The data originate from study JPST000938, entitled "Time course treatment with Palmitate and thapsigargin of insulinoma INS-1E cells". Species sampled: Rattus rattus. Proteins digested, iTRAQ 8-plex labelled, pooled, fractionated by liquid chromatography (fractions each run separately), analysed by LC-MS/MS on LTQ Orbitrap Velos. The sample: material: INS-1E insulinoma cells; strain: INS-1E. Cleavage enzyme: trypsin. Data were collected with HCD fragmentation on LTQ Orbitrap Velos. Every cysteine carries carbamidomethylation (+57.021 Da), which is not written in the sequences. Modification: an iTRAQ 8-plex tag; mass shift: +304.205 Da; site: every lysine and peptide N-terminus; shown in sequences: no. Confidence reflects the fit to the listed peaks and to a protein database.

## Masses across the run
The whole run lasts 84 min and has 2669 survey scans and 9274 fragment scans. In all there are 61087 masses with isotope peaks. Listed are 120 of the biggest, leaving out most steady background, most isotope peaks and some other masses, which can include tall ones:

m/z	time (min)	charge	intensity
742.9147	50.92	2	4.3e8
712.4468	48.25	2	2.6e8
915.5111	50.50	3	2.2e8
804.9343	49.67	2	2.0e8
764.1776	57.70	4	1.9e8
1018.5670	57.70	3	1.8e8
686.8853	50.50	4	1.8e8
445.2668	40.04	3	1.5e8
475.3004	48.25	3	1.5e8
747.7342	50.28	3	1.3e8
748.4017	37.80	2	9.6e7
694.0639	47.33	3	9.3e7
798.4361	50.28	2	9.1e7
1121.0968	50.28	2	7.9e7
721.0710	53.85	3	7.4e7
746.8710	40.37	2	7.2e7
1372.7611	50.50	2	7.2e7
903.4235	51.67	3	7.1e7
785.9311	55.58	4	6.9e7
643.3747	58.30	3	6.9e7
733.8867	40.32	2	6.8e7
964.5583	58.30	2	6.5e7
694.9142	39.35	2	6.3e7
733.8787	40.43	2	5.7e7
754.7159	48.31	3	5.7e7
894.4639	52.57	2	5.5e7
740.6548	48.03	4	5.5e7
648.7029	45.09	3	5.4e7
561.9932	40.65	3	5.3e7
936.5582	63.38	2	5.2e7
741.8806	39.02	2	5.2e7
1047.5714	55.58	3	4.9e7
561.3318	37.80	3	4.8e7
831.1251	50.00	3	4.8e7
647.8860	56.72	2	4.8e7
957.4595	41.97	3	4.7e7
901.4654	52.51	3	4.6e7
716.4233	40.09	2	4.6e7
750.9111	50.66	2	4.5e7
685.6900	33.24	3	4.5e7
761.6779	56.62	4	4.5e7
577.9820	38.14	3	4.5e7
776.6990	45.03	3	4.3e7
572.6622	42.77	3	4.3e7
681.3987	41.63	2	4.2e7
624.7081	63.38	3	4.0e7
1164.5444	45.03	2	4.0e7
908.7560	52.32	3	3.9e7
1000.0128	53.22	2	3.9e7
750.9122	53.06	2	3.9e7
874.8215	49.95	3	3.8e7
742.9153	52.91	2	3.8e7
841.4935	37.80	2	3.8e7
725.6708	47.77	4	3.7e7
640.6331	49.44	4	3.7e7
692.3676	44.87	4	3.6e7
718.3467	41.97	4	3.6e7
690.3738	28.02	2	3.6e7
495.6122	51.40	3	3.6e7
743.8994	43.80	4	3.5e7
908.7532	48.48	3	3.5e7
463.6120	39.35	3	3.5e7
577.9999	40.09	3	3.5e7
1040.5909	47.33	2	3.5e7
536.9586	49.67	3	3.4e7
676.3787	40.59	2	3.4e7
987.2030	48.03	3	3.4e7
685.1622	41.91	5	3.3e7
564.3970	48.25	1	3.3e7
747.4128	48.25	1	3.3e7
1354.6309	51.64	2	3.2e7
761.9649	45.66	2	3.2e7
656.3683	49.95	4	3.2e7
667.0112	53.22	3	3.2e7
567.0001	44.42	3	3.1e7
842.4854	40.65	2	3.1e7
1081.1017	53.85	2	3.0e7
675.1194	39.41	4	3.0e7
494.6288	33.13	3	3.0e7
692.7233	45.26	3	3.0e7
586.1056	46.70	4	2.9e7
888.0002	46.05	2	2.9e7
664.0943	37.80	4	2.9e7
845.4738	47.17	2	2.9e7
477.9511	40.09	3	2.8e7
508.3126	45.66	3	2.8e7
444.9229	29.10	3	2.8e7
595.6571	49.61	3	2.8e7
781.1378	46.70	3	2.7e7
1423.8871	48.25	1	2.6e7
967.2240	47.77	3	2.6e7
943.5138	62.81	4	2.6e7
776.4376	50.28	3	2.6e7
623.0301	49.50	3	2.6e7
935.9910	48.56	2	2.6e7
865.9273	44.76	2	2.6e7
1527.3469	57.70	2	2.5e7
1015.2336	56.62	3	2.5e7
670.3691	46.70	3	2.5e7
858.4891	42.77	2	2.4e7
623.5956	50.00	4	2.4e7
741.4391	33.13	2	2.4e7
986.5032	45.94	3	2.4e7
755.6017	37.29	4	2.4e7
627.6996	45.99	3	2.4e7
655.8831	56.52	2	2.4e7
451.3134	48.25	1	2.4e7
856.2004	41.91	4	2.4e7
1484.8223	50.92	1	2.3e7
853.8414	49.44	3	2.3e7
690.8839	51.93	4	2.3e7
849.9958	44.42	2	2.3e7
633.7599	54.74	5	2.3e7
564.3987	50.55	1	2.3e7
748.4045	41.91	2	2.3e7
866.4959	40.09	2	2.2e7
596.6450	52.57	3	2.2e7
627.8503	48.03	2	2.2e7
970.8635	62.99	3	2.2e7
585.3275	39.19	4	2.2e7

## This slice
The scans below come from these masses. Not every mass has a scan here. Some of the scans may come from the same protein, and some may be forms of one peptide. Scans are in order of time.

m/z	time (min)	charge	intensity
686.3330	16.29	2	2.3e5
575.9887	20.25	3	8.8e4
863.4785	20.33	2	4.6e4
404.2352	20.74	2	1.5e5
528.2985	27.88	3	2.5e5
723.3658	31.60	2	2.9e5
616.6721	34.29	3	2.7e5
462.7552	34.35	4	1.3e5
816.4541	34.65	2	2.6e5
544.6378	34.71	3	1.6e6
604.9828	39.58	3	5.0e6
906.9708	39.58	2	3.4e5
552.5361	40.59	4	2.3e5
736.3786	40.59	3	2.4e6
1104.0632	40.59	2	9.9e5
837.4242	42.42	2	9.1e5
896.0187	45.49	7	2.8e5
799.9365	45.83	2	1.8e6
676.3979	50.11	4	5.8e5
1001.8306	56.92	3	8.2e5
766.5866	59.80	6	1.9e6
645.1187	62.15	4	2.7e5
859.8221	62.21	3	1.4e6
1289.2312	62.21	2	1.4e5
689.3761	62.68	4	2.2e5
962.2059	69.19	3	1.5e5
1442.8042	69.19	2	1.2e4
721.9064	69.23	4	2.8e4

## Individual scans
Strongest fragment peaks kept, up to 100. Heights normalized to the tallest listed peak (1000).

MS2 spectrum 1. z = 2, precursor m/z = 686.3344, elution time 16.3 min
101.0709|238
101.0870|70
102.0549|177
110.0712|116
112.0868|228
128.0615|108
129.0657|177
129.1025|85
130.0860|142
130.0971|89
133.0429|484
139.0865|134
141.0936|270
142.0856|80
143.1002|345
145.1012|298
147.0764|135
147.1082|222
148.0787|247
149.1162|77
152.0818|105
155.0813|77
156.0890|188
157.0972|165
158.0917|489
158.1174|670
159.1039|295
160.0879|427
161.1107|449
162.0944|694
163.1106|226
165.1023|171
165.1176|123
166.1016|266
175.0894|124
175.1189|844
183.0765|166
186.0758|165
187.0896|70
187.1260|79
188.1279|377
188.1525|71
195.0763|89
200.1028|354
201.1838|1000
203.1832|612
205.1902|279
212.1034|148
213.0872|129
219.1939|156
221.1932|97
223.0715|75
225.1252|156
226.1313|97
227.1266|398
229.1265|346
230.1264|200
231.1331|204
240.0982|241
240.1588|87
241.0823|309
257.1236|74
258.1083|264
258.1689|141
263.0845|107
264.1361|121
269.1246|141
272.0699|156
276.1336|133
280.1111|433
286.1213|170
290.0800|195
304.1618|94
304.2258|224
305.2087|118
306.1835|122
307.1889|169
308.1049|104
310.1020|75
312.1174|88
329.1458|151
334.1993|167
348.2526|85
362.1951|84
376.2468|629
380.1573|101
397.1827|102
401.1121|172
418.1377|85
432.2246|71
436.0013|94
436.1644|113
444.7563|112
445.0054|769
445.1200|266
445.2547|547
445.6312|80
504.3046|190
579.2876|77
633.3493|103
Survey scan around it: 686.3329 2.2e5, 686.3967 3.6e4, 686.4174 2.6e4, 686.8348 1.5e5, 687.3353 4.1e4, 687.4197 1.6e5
Peak identities: 175.1189 y1 +R | 304.1618 y2 +E | 432.2246 y3 +Q | 579.2876 y4 +F | 376.2468 b1 +A | 504.3046 b2 +Q | 633.3493 b3 +E | 158.0917 y1-NH3 | 348.2526 a1 | 101.0709 imm. Q | 102.0549 imm. E | 112.0868 imm. R-NH3 | 133.0429 imm. C(cam) | 305.2087 whole tag
Peptide call: AQECFQER [90%]
From: Disintegrin and metalloproteinase domain-containing protein 17 (Adam17, Q9Z1K9, Rattus norvegicus)

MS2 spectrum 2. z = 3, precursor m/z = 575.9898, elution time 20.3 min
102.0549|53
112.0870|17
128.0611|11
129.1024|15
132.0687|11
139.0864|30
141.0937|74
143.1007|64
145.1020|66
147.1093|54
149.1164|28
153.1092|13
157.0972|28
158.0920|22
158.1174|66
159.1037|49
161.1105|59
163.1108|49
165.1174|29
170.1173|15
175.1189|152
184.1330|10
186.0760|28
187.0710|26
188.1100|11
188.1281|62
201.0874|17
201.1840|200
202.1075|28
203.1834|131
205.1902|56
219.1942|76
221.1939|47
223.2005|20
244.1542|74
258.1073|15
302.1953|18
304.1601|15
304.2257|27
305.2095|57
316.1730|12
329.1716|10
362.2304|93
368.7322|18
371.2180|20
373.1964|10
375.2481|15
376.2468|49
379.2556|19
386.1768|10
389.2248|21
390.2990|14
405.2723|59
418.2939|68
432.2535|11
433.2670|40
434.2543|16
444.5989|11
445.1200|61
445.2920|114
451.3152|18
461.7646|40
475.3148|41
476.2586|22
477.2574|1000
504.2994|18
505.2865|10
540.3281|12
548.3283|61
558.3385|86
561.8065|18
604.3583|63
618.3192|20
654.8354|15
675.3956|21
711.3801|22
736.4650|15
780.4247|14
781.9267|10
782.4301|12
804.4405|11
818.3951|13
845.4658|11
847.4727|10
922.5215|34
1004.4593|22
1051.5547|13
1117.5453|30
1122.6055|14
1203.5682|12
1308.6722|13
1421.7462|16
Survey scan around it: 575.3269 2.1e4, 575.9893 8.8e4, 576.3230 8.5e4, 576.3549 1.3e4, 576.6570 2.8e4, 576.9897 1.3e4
Peak identities: 175.1189 y1 +R | 304.1601 y2 +E | 736.4650 y3 +K | 368.7322 y3²⁺ | 922.5215 y5 +GE | 461.7646 y5²⁺ | 1051.5547 y6 +E | 1122.6055 y7 +A | 561.8065 y7²⁺ | 1308.6722 y9 +GE | 654.8354 y9²⁺ | 418.2939 b1 +L | 475.3148 b2 +G | 604.3583 b3 +E | 675.3956 b4 +A | 804.4405 b5 +E | 158.0920 y1-NH3 | 390.2990 a1 | 102.0549 imm. E | 112.0870 imm. R-NH3 | 305.2095 whole tag
Peptide call: LGEAEGEKER [99%]
From: 5-azacytidine induced gene 1 (Predicted), isoform CRA_a (Cep131, A6HLA8, Rattus norvegicus)

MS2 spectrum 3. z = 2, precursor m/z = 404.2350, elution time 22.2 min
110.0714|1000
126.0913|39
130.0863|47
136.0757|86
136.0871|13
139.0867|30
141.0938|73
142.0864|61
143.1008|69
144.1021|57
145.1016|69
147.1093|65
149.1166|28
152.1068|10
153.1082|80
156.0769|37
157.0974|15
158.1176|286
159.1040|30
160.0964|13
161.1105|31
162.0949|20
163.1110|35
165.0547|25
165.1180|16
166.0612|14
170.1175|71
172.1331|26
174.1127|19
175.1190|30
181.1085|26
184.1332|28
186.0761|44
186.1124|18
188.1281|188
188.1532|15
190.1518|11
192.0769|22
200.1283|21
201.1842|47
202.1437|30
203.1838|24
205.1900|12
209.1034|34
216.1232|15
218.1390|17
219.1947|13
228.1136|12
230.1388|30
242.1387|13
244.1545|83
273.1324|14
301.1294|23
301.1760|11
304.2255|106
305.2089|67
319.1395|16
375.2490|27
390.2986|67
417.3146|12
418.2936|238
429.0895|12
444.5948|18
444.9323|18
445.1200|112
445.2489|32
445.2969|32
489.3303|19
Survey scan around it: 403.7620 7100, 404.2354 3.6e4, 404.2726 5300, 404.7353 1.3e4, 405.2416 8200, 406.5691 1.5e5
Peak identities: no assignments
Peptide call: unidentified

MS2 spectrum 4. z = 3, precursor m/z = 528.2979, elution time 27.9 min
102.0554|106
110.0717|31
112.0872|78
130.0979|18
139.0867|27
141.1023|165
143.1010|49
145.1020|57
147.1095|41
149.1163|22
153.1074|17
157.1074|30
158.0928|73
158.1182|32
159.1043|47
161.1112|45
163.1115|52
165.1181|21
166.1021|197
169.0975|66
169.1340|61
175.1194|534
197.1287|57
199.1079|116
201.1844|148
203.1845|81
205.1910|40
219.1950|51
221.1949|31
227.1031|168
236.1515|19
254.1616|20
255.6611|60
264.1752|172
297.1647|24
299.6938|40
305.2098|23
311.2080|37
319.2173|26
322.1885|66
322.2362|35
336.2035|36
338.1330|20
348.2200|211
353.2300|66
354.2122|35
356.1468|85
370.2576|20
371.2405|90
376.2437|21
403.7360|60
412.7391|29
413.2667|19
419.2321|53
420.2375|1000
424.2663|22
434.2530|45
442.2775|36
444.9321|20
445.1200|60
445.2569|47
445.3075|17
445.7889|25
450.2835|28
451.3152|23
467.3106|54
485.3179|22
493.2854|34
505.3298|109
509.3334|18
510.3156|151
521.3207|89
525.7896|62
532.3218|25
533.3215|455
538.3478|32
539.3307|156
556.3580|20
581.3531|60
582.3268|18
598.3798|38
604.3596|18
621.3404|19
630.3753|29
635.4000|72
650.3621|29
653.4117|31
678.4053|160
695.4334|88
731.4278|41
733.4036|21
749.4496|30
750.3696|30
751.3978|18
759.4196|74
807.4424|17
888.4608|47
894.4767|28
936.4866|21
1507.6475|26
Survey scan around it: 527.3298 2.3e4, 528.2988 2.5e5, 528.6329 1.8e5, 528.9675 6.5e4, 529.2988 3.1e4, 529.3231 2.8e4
Peak identities: 175.1194 y1 +R | 264.1752 y4²⁺ +PVR | 598.3798 y5 +A | 299.6938 y5²⁺ | 695.4334 y6 +P | 348.2200 y6²⁺ | 412.7391 y7²⁺ +E | 525.7896 y9²⁺ +PE | 582.3268 y10²⁺ +L | 420.2375 b1 +D | 533.3215 b2 +L | 630.3753 b3 +P | 759.4196 b4 +E | 888.4608 b5 +E | 157.1074 y1-H2O | 158.0928 y1-NH3 | 413.2667 y3-NH3 | 509.3334 y4-H2O | 510.3156 y4-NH3 | 255.6611 y4-NH3²⁺ | 581.3531 y5-NH3 | 678.4053 y6-NH3 | 807.4424 y7-NH3 | 403.7360 y7-H2O²⁺ | 936.4866 y8-NH3 | 505.3298 a2 | 731.4278 a4 | 141.1023 internal-PA-CO | 169.0975 internal-PA | 169.1340 internal-PV-CO | 197.1287 internal-PV | 199.1079 internal-PE-CO | 227.1031 internal-PE | 338.1330 internal-PEE-H2O | 353.2300 internal-PVR | 356.1468 internal-PEE | 424.2663 internal-APVR | 521.3207 internal-PAPVR | 102.0554 imm. E | 112.0872 imm. R-NH3 | 305.2098 whole tag
Peptide call: DLPEEPAPVRR [99%]
From: Leucine-rich PPR motif-containing protein, mitochondrial (Lrpprc, Q5SGE0, Rattus norvegicus)

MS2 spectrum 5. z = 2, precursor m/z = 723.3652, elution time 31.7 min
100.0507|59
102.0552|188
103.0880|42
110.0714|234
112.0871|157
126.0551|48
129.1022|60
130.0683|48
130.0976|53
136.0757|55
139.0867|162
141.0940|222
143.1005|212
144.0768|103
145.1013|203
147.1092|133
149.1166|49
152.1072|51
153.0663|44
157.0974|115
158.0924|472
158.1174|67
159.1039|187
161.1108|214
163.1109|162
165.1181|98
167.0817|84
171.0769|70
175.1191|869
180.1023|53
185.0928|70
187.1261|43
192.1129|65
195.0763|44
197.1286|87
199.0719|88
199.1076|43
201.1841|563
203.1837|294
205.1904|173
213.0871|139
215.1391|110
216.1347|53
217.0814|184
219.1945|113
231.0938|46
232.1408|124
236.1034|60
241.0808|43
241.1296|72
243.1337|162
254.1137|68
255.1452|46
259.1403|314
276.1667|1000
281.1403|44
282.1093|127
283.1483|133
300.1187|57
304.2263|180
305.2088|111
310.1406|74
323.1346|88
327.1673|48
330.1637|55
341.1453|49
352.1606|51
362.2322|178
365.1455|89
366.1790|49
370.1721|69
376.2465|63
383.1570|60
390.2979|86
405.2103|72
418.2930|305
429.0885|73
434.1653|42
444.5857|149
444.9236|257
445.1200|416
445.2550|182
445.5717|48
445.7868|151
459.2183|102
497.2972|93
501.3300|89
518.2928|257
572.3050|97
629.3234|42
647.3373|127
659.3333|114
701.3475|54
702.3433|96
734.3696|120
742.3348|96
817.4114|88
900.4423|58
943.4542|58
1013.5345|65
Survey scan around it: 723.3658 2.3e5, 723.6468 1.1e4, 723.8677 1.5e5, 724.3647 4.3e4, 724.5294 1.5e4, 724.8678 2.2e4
Peak identities: 175.1191 y1 +R | 276.1667 y2 +T | 405.2103 y3 +E | 518.2928 y4 +L | 647.3373 y5 +E | 734.3696 y6 +S | 418.2930 b1 +L | 158.0924 y1-NH3 | 259.1403 y2-NH3 | 629.3234 y5-H2O | 817.4114 y7-CH4SO | 501.3300 b2-CH4SO | 390.2979 a1 | 330.1637 internal-SEL | 102.0552 imm. E | 112.0871 imm. R-NH3 | 305.2088 whole tag
Peptide call: LM(ox)M(ox)SELETR [99%]
From: Adenylate kinase 4, mitochondrial (Ak4, Q9WUS0, Rattus norvegicus)

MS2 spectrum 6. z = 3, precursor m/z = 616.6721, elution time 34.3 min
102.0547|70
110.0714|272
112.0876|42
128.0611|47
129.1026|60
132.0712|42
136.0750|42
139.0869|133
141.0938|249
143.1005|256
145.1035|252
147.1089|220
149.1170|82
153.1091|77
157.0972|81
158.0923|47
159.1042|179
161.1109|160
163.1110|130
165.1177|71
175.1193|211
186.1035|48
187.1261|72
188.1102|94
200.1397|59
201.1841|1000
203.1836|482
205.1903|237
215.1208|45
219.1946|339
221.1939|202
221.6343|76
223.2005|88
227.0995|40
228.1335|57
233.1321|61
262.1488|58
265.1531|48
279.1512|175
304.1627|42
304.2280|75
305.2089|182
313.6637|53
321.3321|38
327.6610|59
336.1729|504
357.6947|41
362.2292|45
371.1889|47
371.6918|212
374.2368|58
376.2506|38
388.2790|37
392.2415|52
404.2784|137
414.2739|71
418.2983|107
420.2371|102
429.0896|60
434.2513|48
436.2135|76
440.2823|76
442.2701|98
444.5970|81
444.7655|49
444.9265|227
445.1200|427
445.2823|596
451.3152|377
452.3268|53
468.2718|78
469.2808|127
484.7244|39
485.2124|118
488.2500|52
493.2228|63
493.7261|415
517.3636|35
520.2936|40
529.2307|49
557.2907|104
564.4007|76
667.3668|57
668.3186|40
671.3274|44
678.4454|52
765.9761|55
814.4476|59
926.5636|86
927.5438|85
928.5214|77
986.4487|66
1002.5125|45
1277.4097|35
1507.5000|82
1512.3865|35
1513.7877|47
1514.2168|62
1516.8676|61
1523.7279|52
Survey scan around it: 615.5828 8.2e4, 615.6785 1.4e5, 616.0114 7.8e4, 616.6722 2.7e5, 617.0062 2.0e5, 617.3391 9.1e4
Peak identities: 451.3152 y1 +K | 564.4007 y2 +L | 678.4454 y3 +N | 442.2701 b1 +H | 221.6343 b1²⁺ | 557.2907 b2 +D | 279.1512 b2²⁺ | 336.1729 b3²⁺ +N | 371.6918 b4²⁺ +A | 436.2135 b5²⁺ +E | 986.4487 b6 +D | 493.7261 b6²⁺ | 327.6610 b3-NH3²⁺ | 484.7244 b6-H2O²⁺ | 485.2124 b6-NH3²⁺ | 414.2739 a1 | 102.0547 imm. E | 110.0714 imm. H | 305.2089 whole tag
Peptide call: HDNAEDALNLK [99%]
From: Leucine-rich PPR motif-containing protein, mitochondrial (Lrpprc, Q5SGE0, Rattus norvegicus)

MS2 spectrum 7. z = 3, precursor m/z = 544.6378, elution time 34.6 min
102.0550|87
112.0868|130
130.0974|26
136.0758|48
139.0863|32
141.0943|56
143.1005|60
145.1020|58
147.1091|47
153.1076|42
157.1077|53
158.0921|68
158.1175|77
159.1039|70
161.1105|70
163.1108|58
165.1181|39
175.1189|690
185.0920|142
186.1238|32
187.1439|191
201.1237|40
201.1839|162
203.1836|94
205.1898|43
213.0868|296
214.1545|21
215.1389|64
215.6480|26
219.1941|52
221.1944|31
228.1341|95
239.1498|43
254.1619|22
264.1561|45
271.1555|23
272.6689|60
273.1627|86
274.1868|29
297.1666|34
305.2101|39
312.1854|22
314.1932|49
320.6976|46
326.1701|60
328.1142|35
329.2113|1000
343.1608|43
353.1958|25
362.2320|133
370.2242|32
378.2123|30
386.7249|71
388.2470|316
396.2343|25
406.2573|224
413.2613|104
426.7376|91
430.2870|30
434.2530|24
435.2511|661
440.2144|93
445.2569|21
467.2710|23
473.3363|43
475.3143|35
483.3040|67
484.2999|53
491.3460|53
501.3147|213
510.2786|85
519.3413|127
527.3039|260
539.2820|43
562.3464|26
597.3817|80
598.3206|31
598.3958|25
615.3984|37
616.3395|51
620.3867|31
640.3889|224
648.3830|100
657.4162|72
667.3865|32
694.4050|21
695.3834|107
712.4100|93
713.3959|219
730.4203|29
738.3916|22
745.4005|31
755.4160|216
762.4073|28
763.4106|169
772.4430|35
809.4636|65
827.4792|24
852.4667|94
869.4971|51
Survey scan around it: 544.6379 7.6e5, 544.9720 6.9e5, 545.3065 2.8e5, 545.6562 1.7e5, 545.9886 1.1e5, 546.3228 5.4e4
Peak identities: 175.1189 y1 +R | 430.2870 y3 +VR | 215.6480 y3²⁺ | 272.6689 y4²⁺ +N | 657.4162 y5 +L | 329.2113 y5²⁺ | 772.4430 y6 +D | 386.7249 y6²⁺ | 869.4971 y7 +P | 435.2511 y7²⁺ | 406.2573 b1 +T | 519.3413 b2 +L | 648.3830 b3 +E | 763.4106 b4 +D | 157.1077 y1-H2O | 158.0921 y1-NH3 | 314.1932 y2-NH3 | 413.2613 y3-NH3 | 527.3039 y4-NH3 | 264.1561 y4-NH3²⁺ | 640.3889 y5-NH3 | 320.6976 y5-NH3²⁺ | 755.4160 y6-NH3 | 378.2123 y6-NH3²⁺ | 852.4667 y7-NH3 | 426.7376 y7-NH3²⁺ | 745.4005 b4-H2O | 491.3460 a2 | 620.3867 a3 | 185.0920 internal-DP-CO | 213.0868 internal-DP | 228.1341 internal-LN | 326.1701 internal-PDL | 328.1142 internal-DPD | 343.1608 internal-DLN | 370.2242 internal-NVR | 440.2144 internal-PDLN | 483.3040 internal-LNVR | 539.2820 internal-PDLNV | 695.3834 internal-PDLNVR | 102.0550 imm. E | 112.0868 imm. R-NH3 | 305.2101 whole tag
Peptide call: TLEDPDLNVRR [99%]
From: Cullin-associated NEDD8-dissociated protein 1 (Cand1, P97536, Rattus norvegicus)

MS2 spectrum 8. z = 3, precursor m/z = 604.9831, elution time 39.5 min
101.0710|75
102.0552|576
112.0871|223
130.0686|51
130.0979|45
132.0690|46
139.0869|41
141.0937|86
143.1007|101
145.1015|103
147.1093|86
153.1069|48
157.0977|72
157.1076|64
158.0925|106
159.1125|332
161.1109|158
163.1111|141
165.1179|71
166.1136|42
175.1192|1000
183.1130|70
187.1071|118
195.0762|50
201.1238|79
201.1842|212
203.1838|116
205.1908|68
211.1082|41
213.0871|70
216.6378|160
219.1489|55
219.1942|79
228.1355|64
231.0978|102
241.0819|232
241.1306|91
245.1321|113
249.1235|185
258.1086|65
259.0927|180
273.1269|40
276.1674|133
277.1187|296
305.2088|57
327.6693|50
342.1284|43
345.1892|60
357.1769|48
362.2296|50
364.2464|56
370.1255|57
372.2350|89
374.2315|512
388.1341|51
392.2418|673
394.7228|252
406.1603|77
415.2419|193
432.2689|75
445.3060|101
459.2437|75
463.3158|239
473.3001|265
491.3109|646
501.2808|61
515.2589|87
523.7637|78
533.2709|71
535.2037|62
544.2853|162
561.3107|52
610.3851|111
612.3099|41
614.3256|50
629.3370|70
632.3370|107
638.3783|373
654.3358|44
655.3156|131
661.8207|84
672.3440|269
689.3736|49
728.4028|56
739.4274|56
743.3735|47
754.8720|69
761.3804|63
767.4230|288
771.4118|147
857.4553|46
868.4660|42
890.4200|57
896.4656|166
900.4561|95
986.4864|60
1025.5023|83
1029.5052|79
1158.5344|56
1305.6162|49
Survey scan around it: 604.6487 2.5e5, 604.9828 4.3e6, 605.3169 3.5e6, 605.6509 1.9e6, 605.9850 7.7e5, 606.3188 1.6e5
Peak identities: 175.1192 y1 +R | 166.1136 y2²⁺ +R | 432.2689 y3 +T | 216.6378 y3²⁺ | 561.3107 y4 +E | 689.3736 y5 +Q | 345.1892 y5²⁺ | 394.7228 y6²⁺ +V | 459.2437 y7²⁺ +E | 523.7637 y8²⁺ +E | 661.8207 y10²⁺ +FE | 392.2418 b1 +S | 491.3109 b2 +V | 638.3783 b3 +F | 767.4230 b4 +E | 896.4656 b5 +E | 1025.5023 b6 +E | 157.1076 y1-H2O | 158.0925 y1-NH3 | 415.2419 y3-NH3 | 544.2853 y4-NH3 | 672.3440 y5-NH3 | 771.4118 y6-NH3 | 900.4561 y7-NH3 | 1029.5052 y8-NH3 | 1158.5344 y9-NH3 | 1305.6162 y10-NH3 | 473.3001 b2-H2O | 364.2464 a1 | 463.3158 a2 | 610.3851 a3 | 739.4274 a4 | 868.4660 a5 | 213.0871 internal-ET-H2O | 228.1355 internal-VQ | 231.0978 internal-ET | 241.0819 internal-EE-H2O | 249.1235 internal-FE-CO | 258.1086 internal-QE | 259.0927 internal-EE | 277.1187 internal-FE | 357.1769 internal-EVQ | 370.1255 internal-EEE-H2O | 388.1341 internal-EEE | 406.1603 internal-FEE | 515.2589 internal-QETR | 535.2037 internal-FEEE | 101.0710 imm. Q | 102.0552 imm. E | 112.0871 imm. R-NH3 | 305.2088 whole tag
Peptide call: SVFEEEVQETRR [99%]
From: Lamin B2 (Lmnb2, D3ZLC1, Rattus norvegicus)

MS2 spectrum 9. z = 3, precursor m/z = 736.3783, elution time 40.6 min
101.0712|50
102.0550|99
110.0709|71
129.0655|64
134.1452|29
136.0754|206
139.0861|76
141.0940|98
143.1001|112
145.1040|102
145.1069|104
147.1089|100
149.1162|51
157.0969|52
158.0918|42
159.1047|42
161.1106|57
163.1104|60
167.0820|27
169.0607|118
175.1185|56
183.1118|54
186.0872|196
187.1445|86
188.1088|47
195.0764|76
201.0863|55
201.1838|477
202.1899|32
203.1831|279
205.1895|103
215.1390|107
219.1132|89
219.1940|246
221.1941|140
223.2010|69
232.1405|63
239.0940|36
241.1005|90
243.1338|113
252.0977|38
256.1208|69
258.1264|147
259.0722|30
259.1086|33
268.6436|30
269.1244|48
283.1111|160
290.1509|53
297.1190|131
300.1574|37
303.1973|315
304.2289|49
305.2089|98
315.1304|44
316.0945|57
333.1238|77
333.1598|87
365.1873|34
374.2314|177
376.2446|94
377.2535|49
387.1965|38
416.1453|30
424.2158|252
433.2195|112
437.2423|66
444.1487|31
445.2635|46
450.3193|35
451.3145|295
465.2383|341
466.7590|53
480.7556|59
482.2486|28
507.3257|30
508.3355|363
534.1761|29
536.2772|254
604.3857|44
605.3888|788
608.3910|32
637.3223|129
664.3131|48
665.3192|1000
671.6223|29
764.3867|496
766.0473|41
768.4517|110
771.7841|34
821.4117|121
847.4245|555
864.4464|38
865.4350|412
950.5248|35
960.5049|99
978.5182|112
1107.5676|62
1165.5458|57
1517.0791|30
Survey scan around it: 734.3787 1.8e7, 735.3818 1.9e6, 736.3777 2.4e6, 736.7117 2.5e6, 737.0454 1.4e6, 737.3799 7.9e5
Peak identities: 451.3145 y1 +K | 508.3355 y2 +G | 605.3888 y3 +P | 303.1973 y3²⁺ | 768.4517 y4 +Y | 465.2383 b1 +C | 536.2772 b2 +A | 665.3192 b3 +E | 764.3867 b4 +V | 865.4350 b5 +T | 978.5182 b6 +L | 1107.5676 b7 +E | 847.4245 b5-H2O | 960.5049 b6-H2O | 437.2423 a1 | 637.3223 a3 | 950.5248 a6 | 158.0918 internal-GQ-CO | 186.0872 internal-GQ | 187.1445 internal-TL-CO | 201.0863 internal-AE | 215.1390 internal-TL | 243.1338 internal-LE | 297.1190 internal-EGQ-H2O | 300.1574 internal-AEV | 315.1304 internal-EGQ | 333.1238 internal-GQM(ox) | 101.0712 imm. Q | 102.0550 imm. E | 136.0754 imm. Y | 305.2089 whole tag
Peptide call: CAEVTLEGQM(ox)YPGK [99%]
From: LRP chaperone MESD (Mesd, Q5U2R7, Rattus norvegicus)

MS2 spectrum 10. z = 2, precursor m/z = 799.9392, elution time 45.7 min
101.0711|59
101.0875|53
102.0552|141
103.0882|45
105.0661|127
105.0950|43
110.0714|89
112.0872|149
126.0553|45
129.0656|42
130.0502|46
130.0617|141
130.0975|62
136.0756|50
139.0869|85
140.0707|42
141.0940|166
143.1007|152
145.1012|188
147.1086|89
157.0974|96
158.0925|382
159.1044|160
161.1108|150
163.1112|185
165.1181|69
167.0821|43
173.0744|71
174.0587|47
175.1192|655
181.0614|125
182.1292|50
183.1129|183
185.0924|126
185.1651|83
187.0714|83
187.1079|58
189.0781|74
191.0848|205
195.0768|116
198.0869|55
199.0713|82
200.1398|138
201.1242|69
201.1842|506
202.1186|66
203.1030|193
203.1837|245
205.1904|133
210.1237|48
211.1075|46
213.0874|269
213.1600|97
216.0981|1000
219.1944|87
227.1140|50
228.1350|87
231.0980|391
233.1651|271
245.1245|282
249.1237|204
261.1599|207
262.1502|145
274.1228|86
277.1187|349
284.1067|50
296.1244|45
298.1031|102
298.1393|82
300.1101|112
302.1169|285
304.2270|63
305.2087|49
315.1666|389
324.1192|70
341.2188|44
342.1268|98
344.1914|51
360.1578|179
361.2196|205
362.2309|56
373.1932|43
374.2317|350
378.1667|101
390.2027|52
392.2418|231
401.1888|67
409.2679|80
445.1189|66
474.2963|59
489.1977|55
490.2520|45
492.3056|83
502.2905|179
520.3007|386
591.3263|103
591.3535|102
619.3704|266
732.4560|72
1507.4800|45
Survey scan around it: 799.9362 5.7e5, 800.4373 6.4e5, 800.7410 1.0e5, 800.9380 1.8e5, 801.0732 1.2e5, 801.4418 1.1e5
Peak identities: 175.1192 y1 +R | 262.1502 y2 +S | 361.2196 y3 +V | 490.2520 y4 +E | 392.2418 b1 +S | 520.3007 b2 +Q | 619.3704 b3 +V | 732.4560 b4 +L | 158.0925 y1-NH3 | 245.1245 y2-NH3 | 344.1914 y3-NH3 | 502.2905 b2-H2O | 492.3056 a2 | 341.2188 internal-QVL | 360.1578 internal-FET-H2O | 378.1667 internal-FET | 390.2027 internal-LFE | 101.0711 imm. Q | 102.0552 imm. E | 112.0872 imm. R-NH3 | 305.2087 whole tag
Peptide call: SQVLFETEVSR [99%]
From: Heat shock 70 kDa protein 13 (Hspa13, O35162, Rattus norvegicus)

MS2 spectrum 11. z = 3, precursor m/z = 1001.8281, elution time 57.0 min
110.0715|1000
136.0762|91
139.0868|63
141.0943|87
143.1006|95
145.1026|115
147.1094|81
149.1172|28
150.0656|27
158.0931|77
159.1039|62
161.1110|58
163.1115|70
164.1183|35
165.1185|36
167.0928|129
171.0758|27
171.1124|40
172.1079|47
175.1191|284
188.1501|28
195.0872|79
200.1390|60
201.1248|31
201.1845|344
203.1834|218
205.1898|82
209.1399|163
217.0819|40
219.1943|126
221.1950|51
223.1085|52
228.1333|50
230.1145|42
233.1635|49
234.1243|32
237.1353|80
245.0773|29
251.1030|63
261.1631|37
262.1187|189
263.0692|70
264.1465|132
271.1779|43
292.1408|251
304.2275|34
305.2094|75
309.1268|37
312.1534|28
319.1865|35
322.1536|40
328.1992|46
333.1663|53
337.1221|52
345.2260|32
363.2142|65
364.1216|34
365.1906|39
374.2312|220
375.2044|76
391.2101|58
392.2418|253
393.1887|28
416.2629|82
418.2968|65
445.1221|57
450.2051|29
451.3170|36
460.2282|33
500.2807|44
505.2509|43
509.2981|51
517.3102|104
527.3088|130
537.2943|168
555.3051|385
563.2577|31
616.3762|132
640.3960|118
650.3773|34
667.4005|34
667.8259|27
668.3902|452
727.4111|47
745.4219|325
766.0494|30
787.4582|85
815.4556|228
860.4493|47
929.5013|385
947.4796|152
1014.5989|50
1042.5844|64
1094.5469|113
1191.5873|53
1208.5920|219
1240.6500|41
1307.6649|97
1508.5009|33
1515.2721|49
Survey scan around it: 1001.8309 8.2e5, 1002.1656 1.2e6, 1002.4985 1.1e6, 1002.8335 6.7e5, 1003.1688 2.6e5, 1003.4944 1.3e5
Peak identities: 175.1191 y1 +R | 345.2260 y3 +GL | 416.2629 y4 +A | 517.3102 y5 +T | 616.3762 y6 +V | 745.4219 y7 +E | 860.4493 y8 +D | 947.4796 y9 +S | 1094.5469 y10 +F | 1208.5920 y11 +N | 1307.6649 y12 +V | 392.2418 b1 +S | 555.3051 b2 +Y | 668.3902 b3 +L | 815.4556 b4 +F | 929.5013 b5 +N | 1042.5844 b6 +I | 158.0931 y1-NH3 | 271.1779 y2-NH3 | 328.1992 y3-NH3 | 500.2807 y5-NH3 | 727.4111 y7-H2O | 537.2943 b2-H2O | 650.3773 b3-H2O | 1240.6500 b8-CH4SO | 527.3088 a2 | 640.3960 a3 | 787.4582 a4 | 1014.5989 a6 | 167.0928 internal-GH-CO | 171.1124 internal-GL | 195.0872 internal-GH | 200.1390 internal-NI-CO | 201.1248 internal-VT | 209.1399 internal-HV-CO | 217.0819 internal-DT | 228.1333 internal-NI | 230.1145 internal-TAG | 233.1635 internal-LF-CO | 234.1243 internal-FN-CO | 237.1353 internal-HV | 245.0773 internal-DE | 261.1631 internal-LF | 262.1187 internal-FN | 263.0692 internal-M(ox)D | 292.1408 internal-PGH | 364.1216 internal-M(ox)DT | 375.2044 internal-LFN | 391.2101 internal-PGHV | 393.1887 internal-TPGH | 505.2509 internal-PGHVN | 110.0715 imm. H | 136.0762 imm. Y | 305.2094 whole tag
Peptide call: SYLFNIM(ox)DTPGHVNFSDEVTAGLR [99%]
From: 116 kDa U5 small nuclear ribonucleoprotein component (Eftud2, F1LM66, Rattus norvegicus)

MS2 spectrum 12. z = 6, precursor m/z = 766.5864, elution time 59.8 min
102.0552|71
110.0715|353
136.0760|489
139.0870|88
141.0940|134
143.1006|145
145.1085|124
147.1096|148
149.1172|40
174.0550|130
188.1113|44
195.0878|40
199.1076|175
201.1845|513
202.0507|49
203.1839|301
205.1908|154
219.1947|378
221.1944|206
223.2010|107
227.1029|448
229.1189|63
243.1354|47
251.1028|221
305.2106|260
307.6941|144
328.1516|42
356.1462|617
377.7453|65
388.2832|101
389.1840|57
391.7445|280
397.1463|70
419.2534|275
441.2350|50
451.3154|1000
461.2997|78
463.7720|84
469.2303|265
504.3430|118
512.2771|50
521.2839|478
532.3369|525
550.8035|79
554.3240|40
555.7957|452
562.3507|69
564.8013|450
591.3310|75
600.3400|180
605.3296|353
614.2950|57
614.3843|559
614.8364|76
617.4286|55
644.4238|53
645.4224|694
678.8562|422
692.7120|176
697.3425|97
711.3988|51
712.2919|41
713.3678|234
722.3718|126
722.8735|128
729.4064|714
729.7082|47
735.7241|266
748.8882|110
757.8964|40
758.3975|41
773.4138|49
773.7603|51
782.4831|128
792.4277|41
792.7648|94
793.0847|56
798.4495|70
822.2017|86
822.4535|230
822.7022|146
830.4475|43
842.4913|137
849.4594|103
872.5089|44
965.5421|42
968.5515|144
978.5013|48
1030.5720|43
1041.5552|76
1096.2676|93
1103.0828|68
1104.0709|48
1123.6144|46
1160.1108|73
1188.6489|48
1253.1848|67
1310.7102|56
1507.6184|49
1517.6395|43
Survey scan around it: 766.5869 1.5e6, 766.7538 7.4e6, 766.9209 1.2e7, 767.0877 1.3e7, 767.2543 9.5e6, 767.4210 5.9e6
Peak identities: no assignments
Peptide call: unassigned

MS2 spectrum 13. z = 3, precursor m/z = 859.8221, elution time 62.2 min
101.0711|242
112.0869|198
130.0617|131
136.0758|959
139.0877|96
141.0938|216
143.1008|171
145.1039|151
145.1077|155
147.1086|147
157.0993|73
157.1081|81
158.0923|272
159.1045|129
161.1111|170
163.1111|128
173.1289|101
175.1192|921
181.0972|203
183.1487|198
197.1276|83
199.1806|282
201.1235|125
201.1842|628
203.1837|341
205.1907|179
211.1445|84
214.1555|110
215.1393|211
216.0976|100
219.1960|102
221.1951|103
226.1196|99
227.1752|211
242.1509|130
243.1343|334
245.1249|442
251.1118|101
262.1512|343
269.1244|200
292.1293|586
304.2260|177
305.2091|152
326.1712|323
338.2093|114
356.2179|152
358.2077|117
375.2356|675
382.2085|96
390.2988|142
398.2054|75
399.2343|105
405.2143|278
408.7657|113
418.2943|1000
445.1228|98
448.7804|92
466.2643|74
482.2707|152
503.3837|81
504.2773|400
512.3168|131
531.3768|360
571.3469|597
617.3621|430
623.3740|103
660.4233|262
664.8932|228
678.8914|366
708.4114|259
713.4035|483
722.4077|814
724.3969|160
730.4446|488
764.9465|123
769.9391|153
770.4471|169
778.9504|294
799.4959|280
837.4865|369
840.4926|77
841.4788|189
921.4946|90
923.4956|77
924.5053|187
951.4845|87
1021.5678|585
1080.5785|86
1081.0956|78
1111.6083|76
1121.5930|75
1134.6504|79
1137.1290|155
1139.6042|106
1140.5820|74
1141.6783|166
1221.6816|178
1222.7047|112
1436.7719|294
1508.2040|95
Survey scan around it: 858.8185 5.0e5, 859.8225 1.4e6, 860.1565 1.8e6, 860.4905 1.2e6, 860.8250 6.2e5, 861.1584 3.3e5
Peak identities: 175.1192 y1 +R | 262.1512 y2 +S | 375.2356 y3 +I | 504.2773 y4 +E | 617.3621 y5 +I | 730.4446 y6 +L | 1021.5678 y8 +YQ | 1134.6504 y9 +I | 1221.6816 y10 +S | 1436.7719 y12 +SQ | 1080.5785 y18²⁺ | 418.2943 b1 +L | 531.3768 b2 +L | 660.4233 b3 +E | 408.7657 b4²⁺ +R | 1141.6783 b7 +PLD | 571.3469 b7²⁺ | 678.8914 b9²⁺ +SQ | 722.4077 b10²⁺ +S | 778.9504 b11²⁺ +I | 924.5053 b13²⁺ +YQ | 157.1081 y1-H2O | 158.0923 y1-NH3 | 245.1249 y2-NH3 | 358.2077 y3-NH3 | 840.4926 y7-H2O | 841.4788 y7-NH3 | 799.4959 b4-NH3 | 448.7804 b5-NH3²⁺ | 769.9391 b11-H2O²⁺ | 390.2988 a1 | 503.3837 a2 | 173.1289 internal-SI-CO | 183.1487 internal-PL-CO | 199.1806 internal-LI-CO | 201.1235 internal-SI | 211.1445 internal-PL | 214.1555 internal-QL-CO | 215.1393 internal-LE-CO | 216.0976 internal-SQ | 227.1752 internal-LI | 242.1509 internal-QL | 243.1343 internal-LE | 292.1293 internal-YQ | 326.1712 internal-PLD | 338.2093 internal-LIE-H2O | 356.2179 internal-LIE | 399.2343 internal-LER | 405.2143 internal-IYQ | 482.2707 internal-RPLD | 101.0711 imm. Q | 112.0869 imm. R-NH3 | 136.0758 imm. Y | 305.2091 whole tag | 770.4471 b11-H2O²⁺ M+1 | 1081.0956 y18²⁺ M+1 | 1222.7047 y10 M+1
Peptide call: LLERPLDSQSIYQLIEISR [99%]
From: Secretogranin-2 (Scg2, P10362, Rattus norvegicus)

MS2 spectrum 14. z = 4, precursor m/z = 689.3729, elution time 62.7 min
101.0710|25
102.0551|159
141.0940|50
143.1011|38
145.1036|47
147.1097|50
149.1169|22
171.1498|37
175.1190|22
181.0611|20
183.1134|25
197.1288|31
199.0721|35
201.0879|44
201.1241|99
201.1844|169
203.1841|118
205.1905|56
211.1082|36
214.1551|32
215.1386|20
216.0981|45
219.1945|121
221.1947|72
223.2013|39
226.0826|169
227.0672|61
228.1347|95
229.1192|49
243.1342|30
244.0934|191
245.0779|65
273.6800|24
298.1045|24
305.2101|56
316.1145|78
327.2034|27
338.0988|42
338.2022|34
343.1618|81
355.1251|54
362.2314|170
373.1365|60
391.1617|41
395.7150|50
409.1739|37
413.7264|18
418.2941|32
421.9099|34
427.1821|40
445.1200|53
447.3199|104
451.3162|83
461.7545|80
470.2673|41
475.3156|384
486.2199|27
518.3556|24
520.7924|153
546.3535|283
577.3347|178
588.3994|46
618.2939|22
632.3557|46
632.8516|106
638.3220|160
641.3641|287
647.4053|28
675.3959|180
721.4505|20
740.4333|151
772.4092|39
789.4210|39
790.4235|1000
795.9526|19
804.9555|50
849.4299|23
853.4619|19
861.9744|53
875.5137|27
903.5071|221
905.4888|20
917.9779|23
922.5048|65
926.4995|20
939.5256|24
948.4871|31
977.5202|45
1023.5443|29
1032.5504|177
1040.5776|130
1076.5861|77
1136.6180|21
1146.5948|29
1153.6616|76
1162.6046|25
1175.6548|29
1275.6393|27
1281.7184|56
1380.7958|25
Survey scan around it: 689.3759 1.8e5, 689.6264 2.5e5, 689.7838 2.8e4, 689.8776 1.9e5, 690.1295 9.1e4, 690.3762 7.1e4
Peak identities: 451.3162 y1 +K | 939.5256 y4 +W(diox)NR | 470.2673 y4²⁺ | 1040.5776 y5 +T | 520.7924 y5²⁺ | 1153.6616 y6 +I | 577.3347 y6²⁺ | 1281.7184 y7 +Q | 641.3641 y7²⁺ | 1380.7958 y8 +V | 740.4333 y9²⁺ +V | 804.9555 y10²⁺ +E | 861.9744 y11²⁺ +N | 926.4995 y12²⁺ +E | 362.2314 b1 +G | 475.3156 b2 +L | 546.3535 b3 +A | 675.3959 b4 +E | 790.4235 b5 +D | 903.5071 b6 +I | 1032.5504 b7 +E | 1146.5948 b8 +N | 1275.6393 b9 +E | 922.5048 y4-NH3 | 461.7545 y4-NH3²⁺ | 1023.5443 y5-NH3 | 632.3557 y7-H2O²⁺ | 632.8516 y7-NH3²⁺ | 795.9526 y10-H2O²⁺ | 853.4619 y11-NH3²⁺ | 917.9779 y12-NH3²⁺ | 772.4092 b5-H2O | 447.3199 a2 | 518.3556 a3 | 647.4053 a4 | 875.5137 a6 | 197.1288 internal-IT-H2O | 201.0879 internal-AE | 201.1241 internal-DI-CO | 215.1386 internal-IT | 216.0981 internal-EN-CO | 226.0826 internal-EN-H2O | 227.0672 internal-ED-H2O | 228.1347 internal-VQ | 229.1192 internal-DI | 243.1342 internal-IE | 244.0934 internal-EN | 245.0779 internal-ED | 298.1045 internal-AED-H2O | 316.1145 internal-AED | 327.2034 internal-VVQ | 343.1618 internal-NEV | 355.1251 internal-ENE-H2O | 373.1365 internal-ENE | 486.2199 internal-IENE | 101.0710 imm. Q | 102.0551 imm. E | 305.2101 whole tag
Peptide call: GLAEDIENEVVQITW(diox)NRK [90%]
From: 116 kDa U5 small nuclear ribonucleoprotein component (Eftud2, F1LM66, Rattus norvegicus)

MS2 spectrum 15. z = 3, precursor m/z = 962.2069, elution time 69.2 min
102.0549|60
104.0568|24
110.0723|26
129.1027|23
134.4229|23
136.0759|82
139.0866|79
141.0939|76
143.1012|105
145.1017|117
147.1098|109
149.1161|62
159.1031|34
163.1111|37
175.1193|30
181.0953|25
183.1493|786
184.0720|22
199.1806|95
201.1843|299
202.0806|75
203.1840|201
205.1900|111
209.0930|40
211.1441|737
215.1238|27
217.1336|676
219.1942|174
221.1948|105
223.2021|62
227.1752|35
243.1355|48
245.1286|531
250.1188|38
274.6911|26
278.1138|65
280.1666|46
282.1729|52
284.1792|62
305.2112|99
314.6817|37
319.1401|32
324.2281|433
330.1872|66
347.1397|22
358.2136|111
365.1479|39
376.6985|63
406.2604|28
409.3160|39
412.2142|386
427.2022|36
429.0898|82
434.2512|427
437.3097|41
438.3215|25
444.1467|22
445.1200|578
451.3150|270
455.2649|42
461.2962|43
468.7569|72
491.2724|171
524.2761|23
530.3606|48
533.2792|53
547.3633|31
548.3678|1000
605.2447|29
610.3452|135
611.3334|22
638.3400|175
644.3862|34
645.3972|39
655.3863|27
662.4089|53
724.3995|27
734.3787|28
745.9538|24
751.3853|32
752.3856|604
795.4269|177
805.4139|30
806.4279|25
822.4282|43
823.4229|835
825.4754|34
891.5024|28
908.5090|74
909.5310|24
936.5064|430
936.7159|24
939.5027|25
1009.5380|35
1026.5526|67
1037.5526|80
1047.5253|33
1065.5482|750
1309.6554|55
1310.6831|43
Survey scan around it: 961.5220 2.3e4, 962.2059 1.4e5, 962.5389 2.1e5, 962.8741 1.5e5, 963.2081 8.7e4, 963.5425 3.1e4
Peak identities: 451.3150 y1 +K | 548.3678 y2 +P | 274.6911 y2²⁺ | 662.4089 y3 +N | 825.4754 y4 +Y | 939.5027 y5 +N | 1026.5526 y6 +S | 434.2512 b1 +E | 491.2724 b2 +G | 638.3400 b3 +F | 752.3856 b4 +N | 823.4229 b5 +A | 936.5064 b6 +L | 1065.5482 b7 +E | 1309.6554 b9 +PF | 530.3606 y2-H2O | 1009.5380 y6-NH3 | 734.3787 b4-H2O | 805.4139 b5-H2O | 1047.5253 b7-H2O | 406.2604 a1 | 610.3452 a3 | 724.3995 a4 | 795.4269 a5 | 908.5090 a6 | 1037.5526 a7 | 319.1401 internal-GFN | 324.2281 internal-LPI | 358.2136 internal-PFL | 365.1479 internal-SNY | 437.3097 internal-LPIL | 455.2649 internal-PFLP | 102.0549 imm. E | 136.0759 imm. Y | 305.2112 whole tag | 806.4279 b5-H2O M+1
Peptide call: EGFNALEPFLPILISNYNPK [99%]
From: Small ribosomal subunit protein mS29 (Dap3, A0A0G2K264, Rattus norvegicus)

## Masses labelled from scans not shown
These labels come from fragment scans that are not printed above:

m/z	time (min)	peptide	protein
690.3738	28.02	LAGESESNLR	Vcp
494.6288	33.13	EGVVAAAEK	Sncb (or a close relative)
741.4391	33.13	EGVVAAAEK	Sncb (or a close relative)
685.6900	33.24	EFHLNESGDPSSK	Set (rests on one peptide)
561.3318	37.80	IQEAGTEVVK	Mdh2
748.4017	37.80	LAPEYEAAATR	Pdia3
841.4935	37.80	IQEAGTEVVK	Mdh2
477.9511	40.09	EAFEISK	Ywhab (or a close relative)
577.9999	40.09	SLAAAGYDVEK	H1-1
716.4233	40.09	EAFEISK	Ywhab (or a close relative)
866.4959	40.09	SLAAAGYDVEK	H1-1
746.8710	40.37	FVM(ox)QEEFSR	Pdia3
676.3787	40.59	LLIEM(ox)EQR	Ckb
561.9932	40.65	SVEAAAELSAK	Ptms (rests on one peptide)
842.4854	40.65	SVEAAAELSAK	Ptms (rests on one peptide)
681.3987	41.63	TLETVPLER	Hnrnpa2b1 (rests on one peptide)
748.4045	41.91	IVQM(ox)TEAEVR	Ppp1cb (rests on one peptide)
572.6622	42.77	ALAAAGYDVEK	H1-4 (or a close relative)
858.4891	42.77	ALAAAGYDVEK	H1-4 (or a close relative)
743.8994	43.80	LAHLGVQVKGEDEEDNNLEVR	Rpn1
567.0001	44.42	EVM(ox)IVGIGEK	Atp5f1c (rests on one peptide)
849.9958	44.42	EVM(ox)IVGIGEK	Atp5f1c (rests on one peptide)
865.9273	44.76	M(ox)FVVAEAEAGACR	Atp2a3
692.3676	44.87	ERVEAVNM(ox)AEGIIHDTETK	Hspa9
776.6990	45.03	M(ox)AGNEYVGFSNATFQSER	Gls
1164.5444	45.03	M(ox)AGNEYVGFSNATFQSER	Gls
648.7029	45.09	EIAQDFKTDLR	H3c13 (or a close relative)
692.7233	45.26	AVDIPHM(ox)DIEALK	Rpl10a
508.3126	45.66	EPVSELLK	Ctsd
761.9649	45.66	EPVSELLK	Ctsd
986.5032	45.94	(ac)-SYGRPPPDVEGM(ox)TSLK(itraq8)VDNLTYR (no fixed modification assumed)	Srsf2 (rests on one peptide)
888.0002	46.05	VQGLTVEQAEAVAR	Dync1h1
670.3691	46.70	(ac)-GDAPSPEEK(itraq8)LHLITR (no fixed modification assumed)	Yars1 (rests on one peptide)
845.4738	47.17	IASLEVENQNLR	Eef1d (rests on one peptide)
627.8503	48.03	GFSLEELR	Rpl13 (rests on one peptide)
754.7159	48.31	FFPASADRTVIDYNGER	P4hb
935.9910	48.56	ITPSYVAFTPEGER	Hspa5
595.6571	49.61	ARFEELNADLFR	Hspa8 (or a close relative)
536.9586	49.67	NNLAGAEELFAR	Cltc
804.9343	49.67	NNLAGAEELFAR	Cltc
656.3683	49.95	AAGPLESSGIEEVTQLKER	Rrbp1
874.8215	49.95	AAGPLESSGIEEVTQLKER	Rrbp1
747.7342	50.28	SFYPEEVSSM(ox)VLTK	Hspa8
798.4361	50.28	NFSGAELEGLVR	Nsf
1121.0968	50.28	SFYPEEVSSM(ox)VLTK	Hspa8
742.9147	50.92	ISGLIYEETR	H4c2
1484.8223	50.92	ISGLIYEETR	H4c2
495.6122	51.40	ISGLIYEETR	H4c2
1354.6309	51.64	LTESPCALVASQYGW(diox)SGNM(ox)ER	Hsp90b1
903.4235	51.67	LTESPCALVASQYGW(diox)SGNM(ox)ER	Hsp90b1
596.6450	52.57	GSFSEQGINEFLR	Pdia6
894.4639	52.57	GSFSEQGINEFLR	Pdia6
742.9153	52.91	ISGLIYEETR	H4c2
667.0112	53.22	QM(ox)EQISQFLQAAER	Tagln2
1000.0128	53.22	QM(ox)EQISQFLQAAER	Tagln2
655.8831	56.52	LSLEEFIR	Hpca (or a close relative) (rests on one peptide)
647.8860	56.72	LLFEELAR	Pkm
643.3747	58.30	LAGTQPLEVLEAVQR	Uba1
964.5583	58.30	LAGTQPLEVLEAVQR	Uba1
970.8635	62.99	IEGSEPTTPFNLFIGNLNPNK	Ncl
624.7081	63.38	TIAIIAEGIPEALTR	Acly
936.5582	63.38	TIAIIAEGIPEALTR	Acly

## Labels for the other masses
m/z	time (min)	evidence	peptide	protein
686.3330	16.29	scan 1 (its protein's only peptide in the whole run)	AQECFQER	Adam17 (rests on one peptide)
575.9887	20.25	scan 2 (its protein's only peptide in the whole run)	LGEAEGEKER	Cep131 (rests on one peptide)
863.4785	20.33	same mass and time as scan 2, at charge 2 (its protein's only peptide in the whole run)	LGEAEGEKER	Cep131 (rests on one peptide)
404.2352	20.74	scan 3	no label	-
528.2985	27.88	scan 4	DLPEEPAPVRR	Lrpprc
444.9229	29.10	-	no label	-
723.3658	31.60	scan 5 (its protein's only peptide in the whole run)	LM(ox)M(ox)SELETR	Ak4 (rests on one peptide)
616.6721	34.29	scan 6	HDNAEDALNLK	Lrpprc
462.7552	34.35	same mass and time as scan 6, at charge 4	HDNAEDALNLK	Lrpprc
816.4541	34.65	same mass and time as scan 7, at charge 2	TLEDPDLNVRR	Cand1
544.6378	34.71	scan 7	TLEDPDLNVRR	Cand1
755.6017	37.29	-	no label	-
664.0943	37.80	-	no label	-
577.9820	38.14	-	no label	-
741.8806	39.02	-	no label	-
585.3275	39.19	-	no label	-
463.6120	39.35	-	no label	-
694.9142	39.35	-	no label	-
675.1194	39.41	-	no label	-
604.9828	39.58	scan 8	SVFEEEVQETRR	Lmnb2
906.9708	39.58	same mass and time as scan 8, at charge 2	SVFEEEVQETRR	Lmnb2
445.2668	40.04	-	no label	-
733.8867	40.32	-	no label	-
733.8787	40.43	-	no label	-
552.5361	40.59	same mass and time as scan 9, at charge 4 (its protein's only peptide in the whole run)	CAEVTLEGQM(ox)YPGK	Mesd (rests on one peptide)
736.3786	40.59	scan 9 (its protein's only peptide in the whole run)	CAEVTLEGQM(ox)YPGK	Mesd (rests on one peptide)
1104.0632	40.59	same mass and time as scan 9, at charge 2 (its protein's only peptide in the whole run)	CAEVTLEGQM(ox)YPGK	Mesd (rests on one peptide)
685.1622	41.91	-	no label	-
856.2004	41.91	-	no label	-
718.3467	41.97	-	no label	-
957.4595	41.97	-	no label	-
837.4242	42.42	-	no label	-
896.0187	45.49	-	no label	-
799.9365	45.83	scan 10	SQVLFETEVSR	Hspa13
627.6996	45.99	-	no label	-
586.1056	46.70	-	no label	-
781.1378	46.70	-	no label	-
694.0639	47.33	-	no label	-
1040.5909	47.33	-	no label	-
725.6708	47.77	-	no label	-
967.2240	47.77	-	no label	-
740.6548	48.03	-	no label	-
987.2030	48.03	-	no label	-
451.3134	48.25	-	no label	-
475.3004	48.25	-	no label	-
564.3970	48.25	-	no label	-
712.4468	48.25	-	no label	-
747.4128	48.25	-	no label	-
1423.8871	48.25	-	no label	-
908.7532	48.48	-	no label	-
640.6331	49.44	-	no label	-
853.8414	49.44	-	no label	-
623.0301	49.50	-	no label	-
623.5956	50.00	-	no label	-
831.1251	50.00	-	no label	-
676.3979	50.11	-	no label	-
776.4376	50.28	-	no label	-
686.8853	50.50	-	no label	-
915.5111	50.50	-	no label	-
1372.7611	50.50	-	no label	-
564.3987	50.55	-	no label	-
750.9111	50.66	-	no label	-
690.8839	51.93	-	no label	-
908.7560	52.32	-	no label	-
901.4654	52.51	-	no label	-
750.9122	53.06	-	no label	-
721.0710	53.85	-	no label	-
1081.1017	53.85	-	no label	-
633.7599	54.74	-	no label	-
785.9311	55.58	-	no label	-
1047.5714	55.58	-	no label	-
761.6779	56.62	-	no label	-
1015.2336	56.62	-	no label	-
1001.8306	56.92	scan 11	SYLFNIM(ox)DTPGHVNFSDEVTAGLR	Eftud2
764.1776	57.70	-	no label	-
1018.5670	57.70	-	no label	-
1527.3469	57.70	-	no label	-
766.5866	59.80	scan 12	no label	-
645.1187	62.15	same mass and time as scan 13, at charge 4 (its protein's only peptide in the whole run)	LLERPLDSQSIYQLIEISR	Scg2 (rests on one peptide)
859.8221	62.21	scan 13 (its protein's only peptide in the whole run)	LLERPLDSQSIYQLIEISR	Scg2 (rests on one peptide)
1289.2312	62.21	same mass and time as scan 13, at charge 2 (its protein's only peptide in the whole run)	LLERPLDSQSIYQLIEISR	Scg2 (rests on one peptide)
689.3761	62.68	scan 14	GLAEDIENEVVQITW(diox)NRK	Eftud2
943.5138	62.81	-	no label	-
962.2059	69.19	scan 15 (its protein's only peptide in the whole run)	EGFNALEPFLPILISNYNPK	Dap3 (rests on one peptide)
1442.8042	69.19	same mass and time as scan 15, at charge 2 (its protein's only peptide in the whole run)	EGFNALEPFLPILISNYNPK	Dap3 (rests on one peptide)
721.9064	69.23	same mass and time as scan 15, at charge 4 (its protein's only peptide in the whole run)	EGFNALEPFLPILISNYNPK	Dap3 (rests on one peptide)

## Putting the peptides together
- Scans 4 and 6: 2 peptides of Leucine-rich PPR motif-containing protein, mitochondrial (Lrpprc, Q5SGE0, Rattus norvegicus). These scans cover residues 67-77 and 723-733 of its 1392 residues.
- Scans 11 and 14: 2 peptides of 116 kDa U5 small nuclear ribonucleoprotein component (Eftud2, F1LM66, Rattus norvegicus). These scans cover residues 194-217 and 692-709 of its 969 residues.